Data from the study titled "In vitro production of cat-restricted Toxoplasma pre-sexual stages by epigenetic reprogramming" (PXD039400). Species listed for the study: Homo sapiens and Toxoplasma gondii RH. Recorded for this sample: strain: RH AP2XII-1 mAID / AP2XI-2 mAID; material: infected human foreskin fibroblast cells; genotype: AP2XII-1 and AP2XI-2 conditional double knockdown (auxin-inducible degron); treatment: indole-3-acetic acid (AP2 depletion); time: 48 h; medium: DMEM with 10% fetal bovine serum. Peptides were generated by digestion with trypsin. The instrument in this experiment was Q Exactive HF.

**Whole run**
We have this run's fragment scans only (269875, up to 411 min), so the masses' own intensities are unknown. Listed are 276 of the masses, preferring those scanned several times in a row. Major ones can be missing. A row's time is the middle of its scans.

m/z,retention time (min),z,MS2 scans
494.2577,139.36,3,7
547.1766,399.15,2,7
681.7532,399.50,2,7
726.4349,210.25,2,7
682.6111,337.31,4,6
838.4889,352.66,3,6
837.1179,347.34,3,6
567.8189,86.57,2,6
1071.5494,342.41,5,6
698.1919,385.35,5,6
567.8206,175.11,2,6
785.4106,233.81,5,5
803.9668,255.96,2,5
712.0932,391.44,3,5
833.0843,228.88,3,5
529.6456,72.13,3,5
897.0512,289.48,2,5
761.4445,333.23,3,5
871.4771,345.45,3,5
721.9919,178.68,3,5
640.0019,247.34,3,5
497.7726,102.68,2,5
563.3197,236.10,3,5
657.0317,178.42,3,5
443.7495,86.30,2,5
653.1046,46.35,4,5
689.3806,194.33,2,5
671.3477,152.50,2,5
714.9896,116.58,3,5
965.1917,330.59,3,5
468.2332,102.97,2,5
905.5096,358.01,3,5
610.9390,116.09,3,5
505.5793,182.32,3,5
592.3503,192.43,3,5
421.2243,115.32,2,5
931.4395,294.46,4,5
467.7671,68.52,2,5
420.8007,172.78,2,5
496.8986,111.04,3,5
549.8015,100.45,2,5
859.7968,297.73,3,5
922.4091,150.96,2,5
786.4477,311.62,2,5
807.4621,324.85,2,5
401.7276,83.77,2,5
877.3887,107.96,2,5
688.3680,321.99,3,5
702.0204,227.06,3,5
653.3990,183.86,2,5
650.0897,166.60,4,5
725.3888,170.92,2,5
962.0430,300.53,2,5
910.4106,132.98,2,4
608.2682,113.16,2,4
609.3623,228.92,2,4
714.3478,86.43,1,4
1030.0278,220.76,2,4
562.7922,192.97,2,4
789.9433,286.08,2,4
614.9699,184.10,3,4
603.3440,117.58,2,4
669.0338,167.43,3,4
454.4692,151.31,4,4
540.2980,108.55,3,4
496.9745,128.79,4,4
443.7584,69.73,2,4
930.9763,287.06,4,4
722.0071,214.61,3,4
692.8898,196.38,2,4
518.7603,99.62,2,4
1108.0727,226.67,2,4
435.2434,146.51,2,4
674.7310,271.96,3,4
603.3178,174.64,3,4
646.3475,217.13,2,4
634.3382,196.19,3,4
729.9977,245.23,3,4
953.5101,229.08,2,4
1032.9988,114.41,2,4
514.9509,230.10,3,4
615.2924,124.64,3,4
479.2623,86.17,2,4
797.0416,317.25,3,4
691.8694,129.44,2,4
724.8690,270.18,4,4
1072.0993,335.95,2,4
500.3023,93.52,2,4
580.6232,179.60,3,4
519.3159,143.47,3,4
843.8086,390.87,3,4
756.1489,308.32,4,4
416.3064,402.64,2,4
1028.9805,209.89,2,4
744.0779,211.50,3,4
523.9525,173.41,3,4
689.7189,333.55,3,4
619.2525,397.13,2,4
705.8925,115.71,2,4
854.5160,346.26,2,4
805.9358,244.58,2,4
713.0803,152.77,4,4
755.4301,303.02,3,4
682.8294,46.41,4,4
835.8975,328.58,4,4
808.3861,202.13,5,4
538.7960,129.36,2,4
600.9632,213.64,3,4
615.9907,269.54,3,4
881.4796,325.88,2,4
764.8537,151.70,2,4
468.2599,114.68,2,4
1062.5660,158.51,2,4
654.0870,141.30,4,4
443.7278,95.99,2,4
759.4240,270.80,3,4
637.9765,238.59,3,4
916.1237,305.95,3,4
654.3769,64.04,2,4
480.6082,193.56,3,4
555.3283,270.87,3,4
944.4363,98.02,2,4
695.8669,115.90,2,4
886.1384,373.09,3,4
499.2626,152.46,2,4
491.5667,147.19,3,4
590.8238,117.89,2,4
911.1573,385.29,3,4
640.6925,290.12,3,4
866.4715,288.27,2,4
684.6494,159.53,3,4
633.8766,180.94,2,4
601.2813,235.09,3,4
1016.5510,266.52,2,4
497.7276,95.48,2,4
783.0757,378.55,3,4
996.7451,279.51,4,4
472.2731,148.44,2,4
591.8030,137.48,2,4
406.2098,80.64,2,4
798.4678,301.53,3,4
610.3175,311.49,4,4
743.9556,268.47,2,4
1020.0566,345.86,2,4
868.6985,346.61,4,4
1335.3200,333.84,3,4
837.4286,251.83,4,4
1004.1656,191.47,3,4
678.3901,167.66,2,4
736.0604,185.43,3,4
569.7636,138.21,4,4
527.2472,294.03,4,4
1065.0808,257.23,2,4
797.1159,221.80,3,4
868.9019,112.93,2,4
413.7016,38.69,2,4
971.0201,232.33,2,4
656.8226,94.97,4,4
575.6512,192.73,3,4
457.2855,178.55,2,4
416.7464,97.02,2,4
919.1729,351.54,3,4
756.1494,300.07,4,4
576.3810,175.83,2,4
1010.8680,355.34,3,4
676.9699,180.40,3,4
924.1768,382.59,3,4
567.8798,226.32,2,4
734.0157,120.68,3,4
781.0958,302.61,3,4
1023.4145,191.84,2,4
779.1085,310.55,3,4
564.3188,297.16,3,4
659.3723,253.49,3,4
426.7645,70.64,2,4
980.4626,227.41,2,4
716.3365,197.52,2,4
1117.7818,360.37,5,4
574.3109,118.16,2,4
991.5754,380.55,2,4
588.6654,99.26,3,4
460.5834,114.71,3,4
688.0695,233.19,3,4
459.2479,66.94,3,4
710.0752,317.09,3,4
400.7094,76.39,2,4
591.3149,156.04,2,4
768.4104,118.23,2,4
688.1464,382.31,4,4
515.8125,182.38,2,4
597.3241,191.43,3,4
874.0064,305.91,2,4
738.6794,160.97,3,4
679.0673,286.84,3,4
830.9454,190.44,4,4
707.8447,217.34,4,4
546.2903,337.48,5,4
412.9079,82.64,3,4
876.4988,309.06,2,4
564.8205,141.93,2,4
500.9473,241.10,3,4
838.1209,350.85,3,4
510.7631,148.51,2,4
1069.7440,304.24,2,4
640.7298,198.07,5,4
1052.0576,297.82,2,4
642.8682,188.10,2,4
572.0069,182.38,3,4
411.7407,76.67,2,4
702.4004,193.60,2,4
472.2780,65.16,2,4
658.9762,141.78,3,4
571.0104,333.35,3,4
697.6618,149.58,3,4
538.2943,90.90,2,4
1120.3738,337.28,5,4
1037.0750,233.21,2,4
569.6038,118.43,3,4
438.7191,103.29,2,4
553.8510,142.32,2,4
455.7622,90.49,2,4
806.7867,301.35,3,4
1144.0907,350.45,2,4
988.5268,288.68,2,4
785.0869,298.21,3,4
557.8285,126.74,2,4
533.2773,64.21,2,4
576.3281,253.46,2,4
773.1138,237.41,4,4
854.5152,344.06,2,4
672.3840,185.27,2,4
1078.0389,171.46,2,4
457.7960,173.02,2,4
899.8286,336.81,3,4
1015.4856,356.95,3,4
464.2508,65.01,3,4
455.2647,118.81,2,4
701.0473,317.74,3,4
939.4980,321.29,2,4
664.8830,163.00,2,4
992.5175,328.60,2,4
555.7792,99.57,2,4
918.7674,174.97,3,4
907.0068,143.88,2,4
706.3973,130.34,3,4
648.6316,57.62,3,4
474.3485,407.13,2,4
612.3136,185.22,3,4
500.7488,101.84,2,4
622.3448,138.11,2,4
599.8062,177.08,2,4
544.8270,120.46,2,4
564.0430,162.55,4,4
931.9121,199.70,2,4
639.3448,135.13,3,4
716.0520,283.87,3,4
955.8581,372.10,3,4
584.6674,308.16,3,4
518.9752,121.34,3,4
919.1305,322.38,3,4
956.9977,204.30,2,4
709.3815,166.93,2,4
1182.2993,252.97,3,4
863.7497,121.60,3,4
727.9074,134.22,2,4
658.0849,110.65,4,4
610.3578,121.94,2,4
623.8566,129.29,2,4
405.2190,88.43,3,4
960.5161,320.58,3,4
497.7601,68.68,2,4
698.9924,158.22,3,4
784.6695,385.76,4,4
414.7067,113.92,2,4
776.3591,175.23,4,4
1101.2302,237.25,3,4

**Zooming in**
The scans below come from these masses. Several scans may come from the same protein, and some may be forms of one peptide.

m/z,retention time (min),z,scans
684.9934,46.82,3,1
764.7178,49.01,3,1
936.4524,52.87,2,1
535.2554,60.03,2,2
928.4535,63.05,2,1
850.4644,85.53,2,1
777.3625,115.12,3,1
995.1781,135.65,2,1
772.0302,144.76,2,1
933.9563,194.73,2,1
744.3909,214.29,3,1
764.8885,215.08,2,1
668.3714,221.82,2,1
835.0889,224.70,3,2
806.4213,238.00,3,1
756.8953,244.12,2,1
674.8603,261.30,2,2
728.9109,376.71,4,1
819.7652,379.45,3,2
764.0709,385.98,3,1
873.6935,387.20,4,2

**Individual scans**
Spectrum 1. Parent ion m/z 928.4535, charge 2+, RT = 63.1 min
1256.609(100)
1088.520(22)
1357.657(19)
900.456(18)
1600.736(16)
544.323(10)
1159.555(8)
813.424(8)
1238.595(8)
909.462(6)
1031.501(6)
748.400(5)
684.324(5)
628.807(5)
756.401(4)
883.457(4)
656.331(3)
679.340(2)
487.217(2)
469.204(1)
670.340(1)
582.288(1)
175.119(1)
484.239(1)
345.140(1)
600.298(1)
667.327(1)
Assigned peaks: 175.119: y1, 345.140: internal GGET, 544.323: y5, 582.288: b7-H2O, 600.298: b7, 628.807: y13^2+, 756.401: y7, 813.424: y8, 900.456: y9, 1031.501: y10, 1088.520: y11, 1159.555: y12, 1238.595: y13-H2O, 1256.609: y13, 1357.657: y14, 1600.736: y17
Proposed sequence: AAIGGETPAGMSGPDGNVVR
Confidence: very high, 99%
Runners-up: none
Source protein: Inhibitor of STAT1-dependent transcription TgIST (TGRH88_087790, A0A7J6KA90, Toxoplasma gondii)

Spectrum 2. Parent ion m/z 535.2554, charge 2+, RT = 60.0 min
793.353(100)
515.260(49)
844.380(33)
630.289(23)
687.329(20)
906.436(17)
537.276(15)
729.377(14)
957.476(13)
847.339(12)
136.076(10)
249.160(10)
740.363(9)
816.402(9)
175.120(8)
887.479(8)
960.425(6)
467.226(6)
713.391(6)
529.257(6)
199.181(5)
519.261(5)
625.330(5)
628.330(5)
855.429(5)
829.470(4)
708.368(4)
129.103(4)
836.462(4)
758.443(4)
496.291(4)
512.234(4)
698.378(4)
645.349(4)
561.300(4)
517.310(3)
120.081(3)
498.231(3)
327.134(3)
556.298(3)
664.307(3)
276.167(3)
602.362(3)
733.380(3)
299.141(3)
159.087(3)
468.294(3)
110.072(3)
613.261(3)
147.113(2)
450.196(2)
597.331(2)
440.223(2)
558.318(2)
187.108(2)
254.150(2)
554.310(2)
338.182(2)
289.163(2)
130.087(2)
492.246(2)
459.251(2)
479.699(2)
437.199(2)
Assigned peaks: 136.076: Y immonium, 175.120: y1, 249.160: a2, 440.223: b3, 450.196: y3-NH3, 467.226: y3, 613.261: y4-NH3, 630.289: y4, 793.353: y5, 906.436: y6
Proposed sequence: YIYYYER
Confidence: very high, 99%
Runners-up: none
Source protein: Vacuolar protein sorting-associated protein 35 (BN1205_102760, B6KFQ5, Toxoplasma gondii)
Apparently also in the isolation window: REPLETEPDEQEEVHFR [z=4] - 496.291: b4, 558.318: y4, 625.330: b5, 816.402: y6

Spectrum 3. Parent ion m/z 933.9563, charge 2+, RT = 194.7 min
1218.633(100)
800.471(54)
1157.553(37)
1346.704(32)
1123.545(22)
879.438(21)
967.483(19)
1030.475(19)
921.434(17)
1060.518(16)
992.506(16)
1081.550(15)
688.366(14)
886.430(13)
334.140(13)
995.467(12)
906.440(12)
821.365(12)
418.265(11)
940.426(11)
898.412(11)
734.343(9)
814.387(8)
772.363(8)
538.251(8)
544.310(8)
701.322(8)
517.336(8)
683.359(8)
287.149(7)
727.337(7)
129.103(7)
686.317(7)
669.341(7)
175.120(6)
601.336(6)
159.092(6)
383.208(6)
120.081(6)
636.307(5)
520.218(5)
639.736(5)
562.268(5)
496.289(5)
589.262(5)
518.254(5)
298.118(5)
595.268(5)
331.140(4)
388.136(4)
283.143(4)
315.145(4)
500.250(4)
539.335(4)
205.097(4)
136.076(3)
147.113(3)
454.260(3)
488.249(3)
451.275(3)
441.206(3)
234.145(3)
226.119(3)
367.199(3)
Assigned peaks: 120.081: F immonium, 129.103: y1-H2O, 147.113: y1, 159.092: W immonium, 205.097: b2, 234.145: y2, 334.140: b3, 383.208: internal PWV, 418.265: y4, 496.289: internal PWVL, 517.336: y5, 520.218: b4, 800.471: y7, 1218.633: y11, 1346.704: y12
Proposed sequence: FGEWQSETTPWVLASK via the M+1 peak
Confidence: very high, 99%
Runners-up: none
Source protein: Pyruvate phosphate dikinase, pep/pyruvate binding domain-containing protein (TGRH88_015310, A0A7J6KBR6, Toxoplasma gondii)

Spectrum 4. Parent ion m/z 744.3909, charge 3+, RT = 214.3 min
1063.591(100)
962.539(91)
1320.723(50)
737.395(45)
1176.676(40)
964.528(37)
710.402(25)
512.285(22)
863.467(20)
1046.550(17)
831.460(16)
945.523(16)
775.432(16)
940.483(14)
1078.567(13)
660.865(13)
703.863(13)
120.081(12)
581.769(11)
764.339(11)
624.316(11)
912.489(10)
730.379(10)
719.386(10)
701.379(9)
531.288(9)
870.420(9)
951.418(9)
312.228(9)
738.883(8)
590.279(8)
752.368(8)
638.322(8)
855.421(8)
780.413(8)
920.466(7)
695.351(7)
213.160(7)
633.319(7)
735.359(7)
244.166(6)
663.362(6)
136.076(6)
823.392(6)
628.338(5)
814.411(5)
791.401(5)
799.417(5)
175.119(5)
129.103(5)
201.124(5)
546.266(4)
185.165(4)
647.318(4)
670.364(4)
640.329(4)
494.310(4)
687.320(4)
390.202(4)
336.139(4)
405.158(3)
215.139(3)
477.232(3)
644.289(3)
Assigned peaks: 120.081: F immonium, 129.103: y1-H2O, 201.124: internal SI, 215.139: internal IT, 244.166: y2, 336.139: b3, 390.202: internal FLE, 405.158: b4-H2O, 477.232: internal SFLE, 512.285: y5, 660.865: y13^2+, 710.402: y14^2+, 737.395: y7, 738.883: b14-H2O^2+, 831.460: y16^2+, 945.523: y9-NH3, 962.539: y9, 1046.550: y10-NH3, 1063.591: y10, 1176.676: y11, 1320.723: y13
Proposed sequence: MGFSFLEVGSITPKPQPGNPK
Confidence: very high, 99%
Runners-up: none
Source protein: Dihydroorotate dehydrogenase (quinone), mitochondrial (BN1205_008750, B9QHU4, Toxoplasma gondii)

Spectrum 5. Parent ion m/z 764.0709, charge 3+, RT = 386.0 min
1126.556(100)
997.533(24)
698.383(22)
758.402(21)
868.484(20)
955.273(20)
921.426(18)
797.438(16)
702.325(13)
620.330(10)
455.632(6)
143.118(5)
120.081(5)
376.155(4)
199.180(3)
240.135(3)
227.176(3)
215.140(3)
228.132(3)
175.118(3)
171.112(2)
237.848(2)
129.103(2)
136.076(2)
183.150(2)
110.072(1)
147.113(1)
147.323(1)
Assigned peaks: 110.072: H immonium, 120.081: F immonium, 143.118: a2, 171.112: b2, 175.118: y1, 199.180: internal LL-CO, 215.140: internal TL, 227.176: internal LL, 228.132: b3, 620.330: y10^2+, 698.383: y5, 758.402: prec-NH3^3+, 797.438: y6, 868.484: y7, 997.533: y8, 1126.556: y9
Proposed sequence: AVGSLLFFDTLEEAVLHC[Carbamidomethyl]IR
Confidence: high, 90%
Runners-up: none
Source protein: Pyruvate phosphate dikinase, pep/pyruvate binding domain-containing protein (TGRH88_015310, A0A7J6KBR6, Toxoplasma gondii)

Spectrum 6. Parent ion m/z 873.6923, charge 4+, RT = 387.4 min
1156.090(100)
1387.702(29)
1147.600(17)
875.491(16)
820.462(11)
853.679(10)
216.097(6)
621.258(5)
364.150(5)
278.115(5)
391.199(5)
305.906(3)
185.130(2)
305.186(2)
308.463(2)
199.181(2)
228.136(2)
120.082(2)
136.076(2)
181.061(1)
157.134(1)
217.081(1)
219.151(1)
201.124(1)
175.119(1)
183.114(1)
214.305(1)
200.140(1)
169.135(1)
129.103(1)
Assigned peaks: 120.082: F immonium, 129.103: y1-H2O, 136.076: Y immonium, 200.140: y2-H2O, 201.124: y2-NH3, 216.097: b2, 217.081: internal SE, 228.136: internal NL, 278.115: internal YN, 305.186: y3, 364.150: internal SEF, 391.199: internal YNL, 1156.090: b21^2+
Proposed sequence: SQYNLISEFVGSVVGHIHTLEKDNYENISAK
Confidence: low, 60%
Runners-up: something unlisted (low, 40%)
Source protein: Vacuolar protein sorting-associated protein 35 (BN1205_102760, B6KFQ5, Toxoplasma gondii), if the peptide is right

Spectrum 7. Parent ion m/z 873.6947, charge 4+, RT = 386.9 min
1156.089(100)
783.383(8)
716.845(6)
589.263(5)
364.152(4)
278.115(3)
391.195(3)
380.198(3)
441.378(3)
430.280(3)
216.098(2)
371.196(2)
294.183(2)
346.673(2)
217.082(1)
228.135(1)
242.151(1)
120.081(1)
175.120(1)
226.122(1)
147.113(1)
Assigned peaks: 120.081: F immonium, 147.113: y1, 216.098: b2, 217.082: internal SE, 228.135: internal NL, 278.115: internal YN, 364.152: internal SEF, 391.195: internal YNL, 589.263: b5-NH3, 1156.089: b21^2+
Proposed sequence: SQYNLISEFVGSVVGHIHTLEKDNYENISAK
Confidence: low, 60%
Runners-up: something unlisted (low, 40%)
Source protein: Vacuolar protein sorting-associated protein 35 (BN1205_102760, B6KFQ5, Toxoplasma gondii), if the peptide is right

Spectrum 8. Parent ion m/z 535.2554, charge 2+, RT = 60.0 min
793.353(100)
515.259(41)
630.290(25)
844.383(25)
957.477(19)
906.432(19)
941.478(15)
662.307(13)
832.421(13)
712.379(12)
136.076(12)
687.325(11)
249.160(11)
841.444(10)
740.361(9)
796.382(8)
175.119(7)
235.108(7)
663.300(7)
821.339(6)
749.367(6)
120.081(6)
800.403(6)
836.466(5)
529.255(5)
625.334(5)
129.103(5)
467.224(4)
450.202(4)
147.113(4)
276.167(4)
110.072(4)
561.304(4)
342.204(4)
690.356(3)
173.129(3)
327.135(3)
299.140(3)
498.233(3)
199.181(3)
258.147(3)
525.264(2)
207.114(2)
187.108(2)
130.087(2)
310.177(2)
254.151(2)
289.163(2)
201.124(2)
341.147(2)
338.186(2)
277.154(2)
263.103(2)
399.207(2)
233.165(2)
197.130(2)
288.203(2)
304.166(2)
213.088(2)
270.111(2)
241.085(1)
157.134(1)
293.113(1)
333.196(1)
Same precursor as scan 2 and at about the same time. Shared peaks include scan 2's y1, y3, y4, y5 and y6.
Assigned peaks: 136.076: Y immonium, 175.119: y1, 249.160: a2, 277.154: b2, 304.166: y2, 450.202: y3-NH3, 467.224: y3, 630.290: y4, 793.353: y5, 906.432: y6
Proposed sequence: YIYYYER
Confidence: very high, 99%
Runners-up: none
Source protein: Vacuolar protein sorting-associated protein 35 (BN1205_102760, B6KFQ5, Toxoplasma gondii)

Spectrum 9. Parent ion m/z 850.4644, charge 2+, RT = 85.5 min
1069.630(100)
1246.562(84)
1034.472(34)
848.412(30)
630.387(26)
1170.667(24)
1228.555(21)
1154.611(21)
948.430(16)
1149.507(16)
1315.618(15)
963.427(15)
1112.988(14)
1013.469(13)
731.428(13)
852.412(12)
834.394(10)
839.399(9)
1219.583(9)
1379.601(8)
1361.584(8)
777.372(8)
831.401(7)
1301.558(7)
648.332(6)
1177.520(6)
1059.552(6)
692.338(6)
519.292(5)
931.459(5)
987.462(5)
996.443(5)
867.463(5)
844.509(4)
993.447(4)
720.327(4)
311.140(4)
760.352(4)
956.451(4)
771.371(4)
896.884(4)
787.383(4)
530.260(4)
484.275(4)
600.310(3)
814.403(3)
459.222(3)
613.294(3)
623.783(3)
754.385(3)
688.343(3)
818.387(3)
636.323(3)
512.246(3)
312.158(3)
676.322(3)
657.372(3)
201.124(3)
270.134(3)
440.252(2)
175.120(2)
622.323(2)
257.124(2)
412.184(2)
Assigned peaks: 440.252: internal TPQL, 459.222: b4, 512.246: b5-H2O, 530.260: b5, 613.294: b6-H2O, 630.387: y6, 731.428: y7, 839.399: b8-NH3, 844.509: y8, 1069.630: y10, 1170.667: y11
Proposed sequence: TTQQATPQLTPSSLVK
Confidence: high, 90%
Runners-up: none
Source protein: Pyruvate phosphate dikinase, pep/pyruvate binding domain-containing protein (TGRH88_015310, A0A7J6KBR6, Toxoplasma gondii)

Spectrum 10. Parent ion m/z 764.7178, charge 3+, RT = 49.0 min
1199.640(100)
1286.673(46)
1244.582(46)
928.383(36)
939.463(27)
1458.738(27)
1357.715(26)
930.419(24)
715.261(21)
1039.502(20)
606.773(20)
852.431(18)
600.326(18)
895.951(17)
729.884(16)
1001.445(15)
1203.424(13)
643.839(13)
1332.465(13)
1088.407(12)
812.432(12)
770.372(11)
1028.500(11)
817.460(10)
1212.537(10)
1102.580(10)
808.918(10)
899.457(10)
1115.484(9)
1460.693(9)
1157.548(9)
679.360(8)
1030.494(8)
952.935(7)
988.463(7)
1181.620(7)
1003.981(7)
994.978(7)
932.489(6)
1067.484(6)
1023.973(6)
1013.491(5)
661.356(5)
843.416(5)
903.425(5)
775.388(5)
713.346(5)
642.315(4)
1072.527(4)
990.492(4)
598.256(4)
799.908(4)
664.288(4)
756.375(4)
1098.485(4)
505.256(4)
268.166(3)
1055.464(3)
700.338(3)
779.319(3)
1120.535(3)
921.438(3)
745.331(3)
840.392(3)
Assigned peaks: 268.166: b3-H2O, 600.326: y12^2+, 643.839: y13^2+, 661.356: y7, 679.360: y14^2+, 729.884: y15^2+, 745.331: b8-H2O, 799.908: y17-H2O^2+, 808.918: y17^2+, 817.460: y8, 843.416: y18-H2O^2+, 852.431: y18^2+, 895.951: y19^2+, 932.489: y9, 939.463: y20^2+, 988.463: b11-H2O, 994.978: y21-H2O^2+, 1003.981: y21^2+, 1030.494: y22-H2O^2+, 1039.502: y22^2+, 1102.580: y11, 1181.620: y12-H2O, 1199.640: y12, 1286.673: y13, 1357.715: y14, 1458.738: y15
Proposed sequence: LTAESSSSATASPGIDRPGTTGTK
Confidence: very high, 99%
Runners-up: none
Source protein: Inhibitor of STAT1-dependent transcription TgIST (TGRH88_087790, A0A7J6KA90, Toxoplasma gondii)

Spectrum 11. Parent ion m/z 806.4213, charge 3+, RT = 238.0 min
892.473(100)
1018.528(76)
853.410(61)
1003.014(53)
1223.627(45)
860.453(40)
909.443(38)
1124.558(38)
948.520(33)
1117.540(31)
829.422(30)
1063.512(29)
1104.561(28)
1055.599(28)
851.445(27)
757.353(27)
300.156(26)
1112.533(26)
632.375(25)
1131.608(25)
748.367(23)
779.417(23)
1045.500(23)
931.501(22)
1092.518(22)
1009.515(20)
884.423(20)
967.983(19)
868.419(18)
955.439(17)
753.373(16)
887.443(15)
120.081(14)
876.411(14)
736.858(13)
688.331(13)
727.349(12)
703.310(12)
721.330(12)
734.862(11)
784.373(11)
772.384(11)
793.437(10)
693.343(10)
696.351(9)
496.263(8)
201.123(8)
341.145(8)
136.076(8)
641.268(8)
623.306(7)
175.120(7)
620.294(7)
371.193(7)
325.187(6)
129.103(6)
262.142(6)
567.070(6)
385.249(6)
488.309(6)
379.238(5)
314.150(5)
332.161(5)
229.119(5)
Assigned peaks: 120.081: F immonium, 129.103: y1-H2O, 262.142: y2, 300.156: b3, 371.193: internal ADIA, 488.309: y4, 727.349: b14^2+, 851.445: y7, 909.443: y16-NH3^2+, 1003.014: y18^2+, 1124.558: y9, 1223.627: y10
Proposed sequence: IADIAVQSSTAHVC[Carbamidomethyl]LFTDILDK
Confidence: high, 90%
Runners-up: none
Source protein: Vacuolar protein sorting-associated protein 35 (BN1205_102760, B6KFQ5, Toxoplasma gondii)

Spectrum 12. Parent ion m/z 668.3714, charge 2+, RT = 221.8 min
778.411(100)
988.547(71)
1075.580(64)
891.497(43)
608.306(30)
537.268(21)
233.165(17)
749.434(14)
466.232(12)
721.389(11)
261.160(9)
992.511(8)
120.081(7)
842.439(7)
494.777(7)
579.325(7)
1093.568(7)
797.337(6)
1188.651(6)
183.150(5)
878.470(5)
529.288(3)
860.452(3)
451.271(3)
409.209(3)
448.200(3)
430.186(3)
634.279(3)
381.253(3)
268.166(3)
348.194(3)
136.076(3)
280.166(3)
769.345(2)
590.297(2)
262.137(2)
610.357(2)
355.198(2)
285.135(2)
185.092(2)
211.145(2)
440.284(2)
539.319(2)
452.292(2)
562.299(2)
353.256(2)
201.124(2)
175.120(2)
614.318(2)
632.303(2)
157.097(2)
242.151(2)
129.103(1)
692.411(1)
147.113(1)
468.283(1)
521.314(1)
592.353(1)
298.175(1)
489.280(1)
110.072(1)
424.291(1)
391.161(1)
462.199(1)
Assigned peaks: 120.081: F immonium, 129.103: y1-H2O, 147.113: y1, 157.097: internal SP-CO, 183.150: internal PI-CO, 185.092: internal SP, 201.124: internal LS, 211.145: internal PI, 233.165: a2, 242.151: internal GLA, 261.160: b2, 262.137: y2, 268.166: internal PIG, 280.166: internal LSP-H2O, 298.175: internal LSP, 348.194: b3, 355.198: internal SPIG, 381.253: internal PIGL, 391.161: internal AGFD, 409.209: y3, 466.232: y4, 494.777: y10^2+, 529.288: y11-H2O^2+, 537.268: y5, 590.297: y6-H2O, 608.306: y6, 721.389: y7, 778.411: y8, 891.497: y9, 988.547: y10, 1075.580: y11
Proposed sequence: FLSPIGLAAGFDK
Confidence: very high, 99%
Runners-up: none
Source protein: Dihydroorotate dehydrogenase (quinone), mitochondrial (BN1205_008750, B9QHU4, Toxoplasma gondii)
Apparently also in the isolation window: HFYWYLTNEGIQYLR [z=3] - 175.120: y1, 285.135: b2, 448.200: b3, 451.271: y3, 579.325: y4, 634.279: b4, 692.411: y5, 749.434: y6, 797.337: b5, 878.470: y7, 1093.568: y9

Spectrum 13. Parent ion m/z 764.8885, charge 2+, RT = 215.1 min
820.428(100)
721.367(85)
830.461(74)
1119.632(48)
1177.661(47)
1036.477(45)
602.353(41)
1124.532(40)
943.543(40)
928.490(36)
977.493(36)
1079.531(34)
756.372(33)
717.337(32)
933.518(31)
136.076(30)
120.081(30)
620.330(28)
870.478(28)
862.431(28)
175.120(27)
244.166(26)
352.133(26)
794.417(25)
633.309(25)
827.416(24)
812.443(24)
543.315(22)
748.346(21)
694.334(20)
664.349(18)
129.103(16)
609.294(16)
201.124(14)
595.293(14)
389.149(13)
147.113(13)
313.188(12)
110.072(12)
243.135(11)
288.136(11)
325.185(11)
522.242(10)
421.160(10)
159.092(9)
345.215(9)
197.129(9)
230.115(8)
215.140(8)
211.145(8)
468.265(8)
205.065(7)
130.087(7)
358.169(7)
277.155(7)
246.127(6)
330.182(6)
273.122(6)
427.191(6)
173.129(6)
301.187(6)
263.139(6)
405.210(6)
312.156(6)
Assigned peaks: 120.081: F immonium, 129.103: y1-H2O, 130.087: y1-NH3, 147.113: y1, 205.065: b2, 244.166: y2, 288.136: b3-CH4SO, 345.215: y3, 352.133: b3, 421.160: b4-H2O, 602.353: y6, 756.372: prec-NH3^2+, 812.443: y8-H2O, 830.461: y8, 943.543: y9, 1177.661: y11
Proposed sequence: M[Oxidation]GFSFLEVGSITPK
Confidence: very high, 99%
Runners-up: none
Source protein: Dihydroorotate dehydrogenase (quinone), mitochondrial (BN1205_008750, B9QHU4, Toxoplasma gondii)

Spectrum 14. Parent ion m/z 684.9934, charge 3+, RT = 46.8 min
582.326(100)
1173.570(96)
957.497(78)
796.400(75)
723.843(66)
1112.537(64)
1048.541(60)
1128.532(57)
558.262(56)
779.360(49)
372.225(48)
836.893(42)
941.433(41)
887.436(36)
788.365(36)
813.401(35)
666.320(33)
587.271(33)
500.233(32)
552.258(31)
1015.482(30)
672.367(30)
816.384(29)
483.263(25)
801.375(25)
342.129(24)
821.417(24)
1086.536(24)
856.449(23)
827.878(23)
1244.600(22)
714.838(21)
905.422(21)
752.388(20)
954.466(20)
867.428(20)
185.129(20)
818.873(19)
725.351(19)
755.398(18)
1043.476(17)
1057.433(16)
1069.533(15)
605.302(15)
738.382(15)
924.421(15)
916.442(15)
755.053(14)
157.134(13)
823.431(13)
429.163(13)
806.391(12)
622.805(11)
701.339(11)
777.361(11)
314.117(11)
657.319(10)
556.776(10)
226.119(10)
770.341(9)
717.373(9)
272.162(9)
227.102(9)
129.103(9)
Assigned peaks: 129.103: y1-H2O, 556.776: y12^2+, 582.326: y6, 725.351: b8, 816.384: y8, 823.431: y9-CH4SO, 887.436: y9, 905.422: b20^2+, 941.433: b10, 1015.482: y11, 1048.541: y12-CH4SO, 1112.537: y12
Proposed sequence: GASTASLHSEPGAASM[Oxidation]PGPSPK
Confidence: high, 90%
Runners-up: none
Source protein: Inhibitor of STAT1-dependent transcription TgIST (TGRH88_087790, A0A7J6KA90, Toxoplasma gondii)

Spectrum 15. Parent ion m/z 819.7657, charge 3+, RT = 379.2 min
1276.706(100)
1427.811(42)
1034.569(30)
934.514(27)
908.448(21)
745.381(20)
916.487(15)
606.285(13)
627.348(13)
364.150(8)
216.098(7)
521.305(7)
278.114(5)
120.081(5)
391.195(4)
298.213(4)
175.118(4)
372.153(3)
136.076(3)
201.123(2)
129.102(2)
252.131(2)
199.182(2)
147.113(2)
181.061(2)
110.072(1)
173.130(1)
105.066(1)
Assigned peaks: 110.072: H immonium, 120.081: F immonium, 129.102: y1-H2O, 136.076: Y immonium, 147.113: y1, 173.130: internal IS-CO, 201.123: internal IS, 216.098: b2, 278.114: internal YN, 364.150: internal SEF, 606.285: b5, 627.348: y5, 934.514: y8, 1276.706: y12
Proposed sequence: SQYNLISEFVGSVVGHIHTLEK
Confidence: high, 90%
Runners-up: none
Source protein: Vacuolar protein sorting-associated protein 35 (BN1205_102760, B6KFQ5, Toxoplasma gondii)

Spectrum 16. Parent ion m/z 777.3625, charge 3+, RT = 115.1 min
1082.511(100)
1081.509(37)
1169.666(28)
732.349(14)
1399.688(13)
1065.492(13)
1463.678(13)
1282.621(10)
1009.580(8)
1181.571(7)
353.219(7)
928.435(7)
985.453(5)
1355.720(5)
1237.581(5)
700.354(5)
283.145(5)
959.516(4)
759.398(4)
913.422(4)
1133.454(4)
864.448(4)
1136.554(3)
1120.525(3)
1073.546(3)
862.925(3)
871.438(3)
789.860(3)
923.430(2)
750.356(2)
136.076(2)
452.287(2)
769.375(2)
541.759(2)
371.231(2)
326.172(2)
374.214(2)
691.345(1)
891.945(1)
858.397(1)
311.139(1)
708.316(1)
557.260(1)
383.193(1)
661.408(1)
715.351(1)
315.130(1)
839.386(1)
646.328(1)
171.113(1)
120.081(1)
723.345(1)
Assigned peaks: 120.081: F immonium, 136.076: Y immonium, 283.145: a2, 311.139: b2, 326.172: internal PLD, 383.193: internal GPLD, 691.345: y6-NH3, 723.345: y13-H2O^2+, 732.349: y13^2+, 789.860: y14^2+, 864.448: y8-CH4SO, 871.438: y7, 923.430: y17^2+, 928.435: y8, 1065.492: y9, 1136.554: y10, 1237.581: y11, 1399.688: y13-CH4SO, 1463.678: y13
Proposed sequence: YFSSGPLDPETAHGYTM[Oxidation]ELAK
Confidence: high, 90%
Runners-up: none
Source protein: Dihydroorotate dehydrogenase (quinone), mitochondrial (BN1205_008750, B9QHU4, Toxoplasma gondii)

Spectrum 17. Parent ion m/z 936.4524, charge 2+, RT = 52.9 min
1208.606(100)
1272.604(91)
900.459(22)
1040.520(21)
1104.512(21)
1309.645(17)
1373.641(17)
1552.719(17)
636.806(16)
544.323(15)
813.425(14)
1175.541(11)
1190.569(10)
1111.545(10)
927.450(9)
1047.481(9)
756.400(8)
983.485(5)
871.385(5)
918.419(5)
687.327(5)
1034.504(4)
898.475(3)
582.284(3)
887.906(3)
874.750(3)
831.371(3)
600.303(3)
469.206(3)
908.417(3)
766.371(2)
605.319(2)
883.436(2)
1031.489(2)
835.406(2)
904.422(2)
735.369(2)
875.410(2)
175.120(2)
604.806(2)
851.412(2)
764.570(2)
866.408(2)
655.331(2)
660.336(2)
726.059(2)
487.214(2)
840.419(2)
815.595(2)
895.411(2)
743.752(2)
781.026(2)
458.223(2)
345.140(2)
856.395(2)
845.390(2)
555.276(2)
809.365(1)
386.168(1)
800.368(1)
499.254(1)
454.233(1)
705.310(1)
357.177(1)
Relative to scan 1, this peptide measures about 16.00 Da heavier. The peaks in common include scan 1's b7, y1, y5, y7, y8 and y9. Shifted by that mass, divided by the ion's charge: scan 1's y10 to 1047.481, y11 to 1104.512, y12 to 1175.541, y13 to 1272.604, y13^2+ to 636.806.
Assigned peaks: 175.120: y1, 345.140: internal GGET, 357.177: internal IGGE, 386.168: internal DGNV, 499.254: b6, 544.323: y5, 582.284: b7-H2O, 600.303: b7, 604.806: y13-CH4SO^2+, 636.806: y13^2+, 655.331: y14-CH4SO^2+, 687.327: y14^2+, 756.400: y7, 800.368: y17-NH3^2+, 813.425: y8, 856.395: y18-H2O^2+, 883.436: y9-NH3, 900.459: y9, 927.450: prec-H2O^2+, 1040.520: y11-CH4SO, 1047.481: y10, 1104.512: y11, 1111.545: y12-CH4SO, 1175.541: y12, 1208.606: y13-CH4SO, 1272.604: y13, 1309.645: y14-CH4SO, 1373.641: y14
Proposed sequence: AAIGGETPAGM[Oxidation]SGPDGNVVR
Confidence: very high, 99%
Runners-up: none
Source protein: Inhibitor of STAT1-dependent transcription TgIST (TGRH88_087790, A0A7J6KA90, Toxoplasma gondii)

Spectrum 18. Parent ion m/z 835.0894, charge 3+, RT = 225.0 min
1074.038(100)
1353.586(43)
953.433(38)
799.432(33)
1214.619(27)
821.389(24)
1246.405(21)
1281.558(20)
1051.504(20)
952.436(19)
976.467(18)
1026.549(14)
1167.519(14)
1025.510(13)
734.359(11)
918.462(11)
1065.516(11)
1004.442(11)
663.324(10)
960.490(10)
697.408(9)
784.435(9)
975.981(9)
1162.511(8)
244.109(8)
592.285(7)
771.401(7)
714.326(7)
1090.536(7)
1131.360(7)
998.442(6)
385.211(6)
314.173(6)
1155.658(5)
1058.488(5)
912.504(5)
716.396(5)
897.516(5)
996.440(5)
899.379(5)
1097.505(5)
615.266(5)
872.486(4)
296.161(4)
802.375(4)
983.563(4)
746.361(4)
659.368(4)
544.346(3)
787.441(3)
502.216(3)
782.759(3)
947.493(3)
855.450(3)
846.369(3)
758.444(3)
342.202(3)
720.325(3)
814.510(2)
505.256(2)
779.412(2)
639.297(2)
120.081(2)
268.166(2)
Assigned peaks: 244.109: b2, 544.346: y5, 659.368: y6, 758.444: y7, 779.412: y14^2+, 872.486: y8, 918.462: y16^2+, 975.981: y17^2+, 1025.510: y18^2+, 1065.516: y19-NH3^2+, 1074.038: y19^2+, 1214.619: y21-H2O^2+
Proposed sequence: GWLPVDYDREESALNVDINGLK
Confidence: high, 90%
Runners-up: none
Source protein: Dihydroorotate dehydrogenase (quinone), mitochondrial (BN1205_008750, B9QHU4, Toxoplasma gondii)

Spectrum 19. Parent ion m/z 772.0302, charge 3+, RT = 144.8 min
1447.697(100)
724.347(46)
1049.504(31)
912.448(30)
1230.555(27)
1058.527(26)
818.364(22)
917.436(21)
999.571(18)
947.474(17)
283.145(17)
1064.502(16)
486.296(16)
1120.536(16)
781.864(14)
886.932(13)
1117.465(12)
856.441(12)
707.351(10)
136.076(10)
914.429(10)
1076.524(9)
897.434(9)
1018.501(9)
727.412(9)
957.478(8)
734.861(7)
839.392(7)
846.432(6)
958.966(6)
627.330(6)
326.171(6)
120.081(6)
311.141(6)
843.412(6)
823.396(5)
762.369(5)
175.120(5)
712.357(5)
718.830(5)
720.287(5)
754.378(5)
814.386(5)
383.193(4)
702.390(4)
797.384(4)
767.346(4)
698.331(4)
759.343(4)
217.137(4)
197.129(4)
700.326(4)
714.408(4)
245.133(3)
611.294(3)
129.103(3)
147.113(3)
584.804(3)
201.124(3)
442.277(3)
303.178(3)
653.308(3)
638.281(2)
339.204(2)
Against scan 16, this peptide measures about 16.00 Da lighter. Recurring here: scan 16's b2. Moved by the same mass, divided by the ion's charge: that scan's y8 to 912.448, y9 to 1049.504, y10 to 1120.536, y13 to 1447.697, y13^2+ to 724.347.
Assigned peaks: 120.081: F immonium, 129.103: y1-H2O, 136.076: Y immonium, 147.113: y1, 201.124: y2-NH3, 283.145: a2, 311.141: b2, 326.171: internal PLD, 383.193: internal GPLD, 611.294: y11^2+, 724.347: y13^2+, 781.864: y14^2+, 886.932: y16^2+, 912.448: y8, 958.966: y18^2+, 1049.504: y9, 1120.536: y10, 1447.697: y13
Proposed sequence: YFSSGPLDPETAHGYTMELAK
Confidence: very high, 98%
Runners-up: none
Source protein: Dihydroorotate dehydrogenase (quinone), mitochondrial (BN1205_008750, B9QHU4, Toxoplasma gondii)

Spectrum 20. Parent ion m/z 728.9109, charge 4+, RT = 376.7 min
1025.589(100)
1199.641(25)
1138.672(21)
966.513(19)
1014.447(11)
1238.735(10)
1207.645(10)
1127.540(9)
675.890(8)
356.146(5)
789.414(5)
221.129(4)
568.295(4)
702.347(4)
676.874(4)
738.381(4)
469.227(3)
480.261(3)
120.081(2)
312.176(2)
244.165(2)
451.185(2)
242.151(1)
Assigned peaks: 120.081: F immonium, 242.151: b2, 356.146: internal PEE, 469.227: internal LPEE, 480.261: y4, 568.295: internal PEEIV, 1025.589: y9, 1138.672: y10, 1207.645: b10
Proposed sequence: LQDLIM[Oxidation]HLNLPEEIVLPVVHLFGTR
Confidence: low, 60%
Runners-up: something unlisted (low, 40%)
Source protein: Pyruvate phosphate dikinase, pep/pyruvate binding domain-containing protein (TGRH88_015310, A0A7J6KBR6, Toxoplasma gondii), if the peptide is right

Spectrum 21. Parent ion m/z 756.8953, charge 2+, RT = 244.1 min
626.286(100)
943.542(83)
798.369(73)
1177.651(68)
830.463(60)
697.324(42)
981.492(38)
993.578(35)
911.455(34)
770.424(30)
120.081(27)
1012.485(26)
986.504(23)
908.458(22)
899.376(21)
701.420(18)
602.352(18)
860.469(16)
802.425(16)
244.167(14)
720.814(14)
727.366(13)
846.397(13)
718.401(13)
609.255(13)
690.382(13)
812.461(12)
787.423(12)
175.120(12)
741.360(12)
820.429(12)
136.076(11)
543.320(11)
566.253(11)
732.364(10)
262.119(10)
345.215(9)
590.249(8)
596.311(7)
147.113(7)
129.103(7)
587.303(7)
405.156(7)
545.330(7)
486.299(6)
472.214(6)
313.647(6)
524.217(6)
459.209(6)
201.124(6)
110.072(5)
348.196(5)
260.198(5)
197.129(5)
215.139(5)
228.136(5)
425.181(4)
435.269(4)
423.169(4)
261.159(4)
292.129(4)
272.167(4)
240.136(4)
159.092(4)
Relative to scan 13, the neutral mass is about 15.99 Da lighter. Recurring here: that scan's y1, y2, y3, y6, y8, y9 and y11.
Assigned peaks: 120.081: F immonium, 129.103: y1-H2O, 147.113: y1, 244.167: y2, 292.129: internal GFS, 345.215: y3, 405.156: b4-H2O, 423.169: b4, 545.330: y5, 602.352: y6, 701.420: y7, 830.463: y8, 943.542: y9, 1177.651: y11
Proposed sequence: MGFSFLEVGSITPK
Confidence: very high, 99%
Runners-up: none
Source protein: Dihydroorotate dehydrogenase (quinone), mitochondrial (BN1205_008750, B9QHU4, Toxoplasma gondii)

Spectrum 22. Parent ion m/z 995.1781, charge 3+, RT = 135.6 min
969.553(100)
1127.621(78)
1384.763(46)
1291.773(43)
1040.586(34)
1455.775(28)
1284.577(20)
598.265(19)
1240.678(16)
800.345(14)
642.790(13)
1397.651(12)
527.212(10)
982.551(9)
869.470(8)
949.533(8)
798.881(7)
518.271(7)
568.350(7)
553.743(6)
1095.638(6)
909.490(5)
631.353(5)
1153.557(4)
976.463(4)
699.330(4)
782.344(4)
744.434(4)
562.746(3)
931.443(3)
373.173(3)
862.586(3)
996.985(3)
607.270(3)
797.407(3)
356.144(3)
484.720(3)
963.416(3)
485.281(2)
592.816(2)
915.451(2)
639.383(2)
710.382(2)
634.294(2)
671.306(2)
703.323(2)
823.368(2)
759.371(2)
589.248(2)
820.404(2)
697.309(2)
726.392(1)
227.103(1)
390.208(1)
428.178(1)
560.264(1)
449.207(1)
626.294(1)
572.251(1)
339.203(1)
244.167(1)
Assigned peaks: 227.103: internal EP, 339.203: internal PQL, 373.173: b4, 390.208: y3, 428.178: internal PGGSE, 485.281: y8^2+, 518.271: y4, 631.353: y5, 671.306: b8, 744.434: y6, 782.344: b9-H2O, 800.345: b9, 969.553: y8, 1040.586: y9, 1127.621: y10, 1284.577: b15, 1384.763: y13, 1397.651: b16, 1455.775: y14
Proposed sequence: SPSTPGGSEPASSAALQAGSLSAPQLIQSQR via the M+3 peak
Confidence: high, 95%
Runners-up: none
Source protein: Inhibitor of STAT1-dependent transcription TgIST (TGRH88_087790, A0A7J6KA90, Toxoplasma gondii)

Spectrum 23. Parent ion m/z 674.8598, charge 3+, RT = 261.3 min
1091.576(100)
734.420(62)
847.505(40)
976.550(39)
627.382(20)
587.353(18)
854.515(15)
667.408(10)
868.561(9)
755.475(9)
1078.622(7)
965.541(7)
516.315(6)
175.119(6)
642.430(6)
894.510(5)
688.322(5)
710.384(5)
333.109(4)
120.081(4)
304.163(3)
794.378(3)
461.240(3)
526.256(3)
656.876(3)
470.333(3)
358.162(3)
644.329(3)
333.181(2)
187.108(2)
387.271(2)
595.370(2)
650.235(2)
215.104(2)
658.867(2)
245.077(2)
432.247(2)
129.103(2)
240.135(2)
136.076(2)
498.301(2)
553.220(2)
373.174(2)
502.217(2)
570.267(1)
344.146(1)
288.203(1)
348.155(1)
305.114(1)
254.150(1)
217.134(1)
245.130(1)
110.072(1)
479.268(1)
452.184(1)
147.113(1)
Assigned peaks: no assignments
Proposed sequence: no reliable match
A peptide near this m/z would explain some peaks: ASVDELFAEIVR [z=2] - 175.119: y1, 373.174: b4, 387.271: y3, 502.217: b5, 516.315: y4, 587.353: y5, 734.420: y6, 847.505: y7, 976.550: y8, 1091.576: y9

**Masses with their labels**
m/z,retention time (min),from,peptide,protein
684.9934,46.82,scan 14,GASTASLHSEPGAASM[Oxidation]PGPSPK,Inhibitor of STAT1-dependent transcription TgIST (A0A7J6KA90)
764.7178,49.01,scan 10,LTAESSSSATASPGIDRPGTTGTK,Inhibitor of STAT1-dependent transcription TgIST (A0A7J6KA90)
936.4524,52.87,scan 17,AAIGGETPAGM[Oxidation]SGPDGNVVR,Inhibitor of STAT1-dependent transcription TgIST (A0A7J6KA90)
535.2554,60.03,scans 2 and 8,YIYYYER,Vacuolar protein sorting-associated protein 35 (B6KFQ5)
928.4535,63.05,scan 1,AAIGGETPAGMSGPDGNVVR,Inhibitor of STAT1-dependent transcription TgIST (A0A7J6KA90)
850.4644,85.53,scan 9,TTQQATPQLTPSSLVK,"Pyruvate phosphate dikinase, pep/pyruvate binding domain-containing protein (A0A7J6KBR6)"
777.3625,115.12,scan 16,YFSSGPLDPETAHGYTM[Oxidation]ELAK,"Dihydroorotate dehydrogenase (quinone), mitochondrial (B9QHU4)"
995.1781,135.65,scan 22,SPSTPGGSEPASSAALQAGSLSAPQLIQSQR via the M+3 peak,Inhibitor of STAT1-dependent transcription TgIST (A0A7J6KA90)
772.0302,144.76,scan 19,YFSSGPLDPETAHGYTMELAK,"Dihydroorotate dehydrogenase (quinone), mitochondrial (B9QHU4)"
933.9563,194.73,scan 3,FGEWQSETTPWVLASK via the M+1 peak,"Pyruvate phosphate dikinase, pep/pyruvate binding domain-containing protein (A0A7J6KBR6)"
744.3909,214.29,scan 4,MGFSFLEVGSITPKPQPGNPK,"Dihydroorotate dehydrogenase (quinone), mitochondrial (B9QHU4)"
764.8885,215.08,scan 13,M[Oxidation]GFSFLEVGSITPK,"Dihydroorotate dehydrogenase (quinone), mitochondrial (B9QHU4)"
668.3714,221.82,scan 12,FLSPIGLAAGFDK,"Dihydroorotate dehydrogenase (quinone), mitochondrial (B9QHU4)"
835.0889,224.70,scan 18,GWLPVDYDREESALNVDINGLK,"Dihydroorotate dehydrogenase (quinone), mitochondrial (B9QHU4)"
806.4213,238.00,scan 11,IADIAVQSSTAHVC[Carbamidomethyl]LFTDILDK,Vacuolar protein sorting-associated protein 35 (B6KFQ5)
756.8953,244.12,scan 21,MGFSFLEVGSITPK,"Dihydroorotate dehydrogenase (quinone), mitochondrial (B9QHU4)"
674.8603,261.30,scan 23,not assigned,-
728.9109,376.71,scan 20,LQDLIM[Oxidation]HLNLPEEIVLPVVHLFGTR (uncertain),"Pyruvate phosphate dikinase, pep/pyruvate binding domain-containing protein (A0A7J6KBR6), if the peptide is right"
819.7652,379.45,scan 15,SQYNLISEFVGSVVGHIHTLEK,Vacuolar protein sorting-associated protein 35 (B6KFQ5)
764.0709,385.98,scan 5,AVGSLLFFDTLEEAVLHC[Carbamidomethyl]IR,"Pyruvate phosphate dikinase, pep/pyruvate binding domain-containing protein (A0A7J6KBR6)"
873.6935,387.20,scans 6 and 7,SQYNLISEFVGSVVGHIHTLEKDNYENISAK (uncertain),"Vacuolar protein sorting-associated protein 35 (B6KFQ5), if the peptide is right"

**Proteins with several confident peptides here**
- Scans 1, 10, 14, 17 and 22: 4 peptides of Inhibitor of STAT1-dependent transcription TgIST (TGRH88_087790, A0A7J6KA90, Toxoplasma gondii). These scans cover residues 179-209, 352-375, 556-577 and 675-694 of its 890 residues.
- Scans 2, 8, 11 and 15: 3 peptides of Vacuolar protein sorting-associated protein 35 (BN1205_102760, B6KFQ5, Toxoplasma gondii). These scans cover residues 678-699 and 755-783 of its 852 residues. Scans 6 and 7 may belong here too.
- Scans 3, 5 and 9: 3 peptides of Pyruvate phosphate dikinase, pep/pyruvate binding domain-containing protein (TGRH88_015310, A0A7J6KBR6, Toxoplasma gondii). These scans cover residues 104-119, 656-675 and 1161-1176 of its 1239 residues. Scan 20 may belong here too.
- Scans 4, 12, 13, 16, 18, 19 and 21: 5 peptides of Dihydroorotate dehydrogenase (quinone), mitochondrial (BN1205_008750, B9QHU4, Toxoplasma gondii). These scans cover residues 196-216, 218-252 and 263-283 of its 592 residues.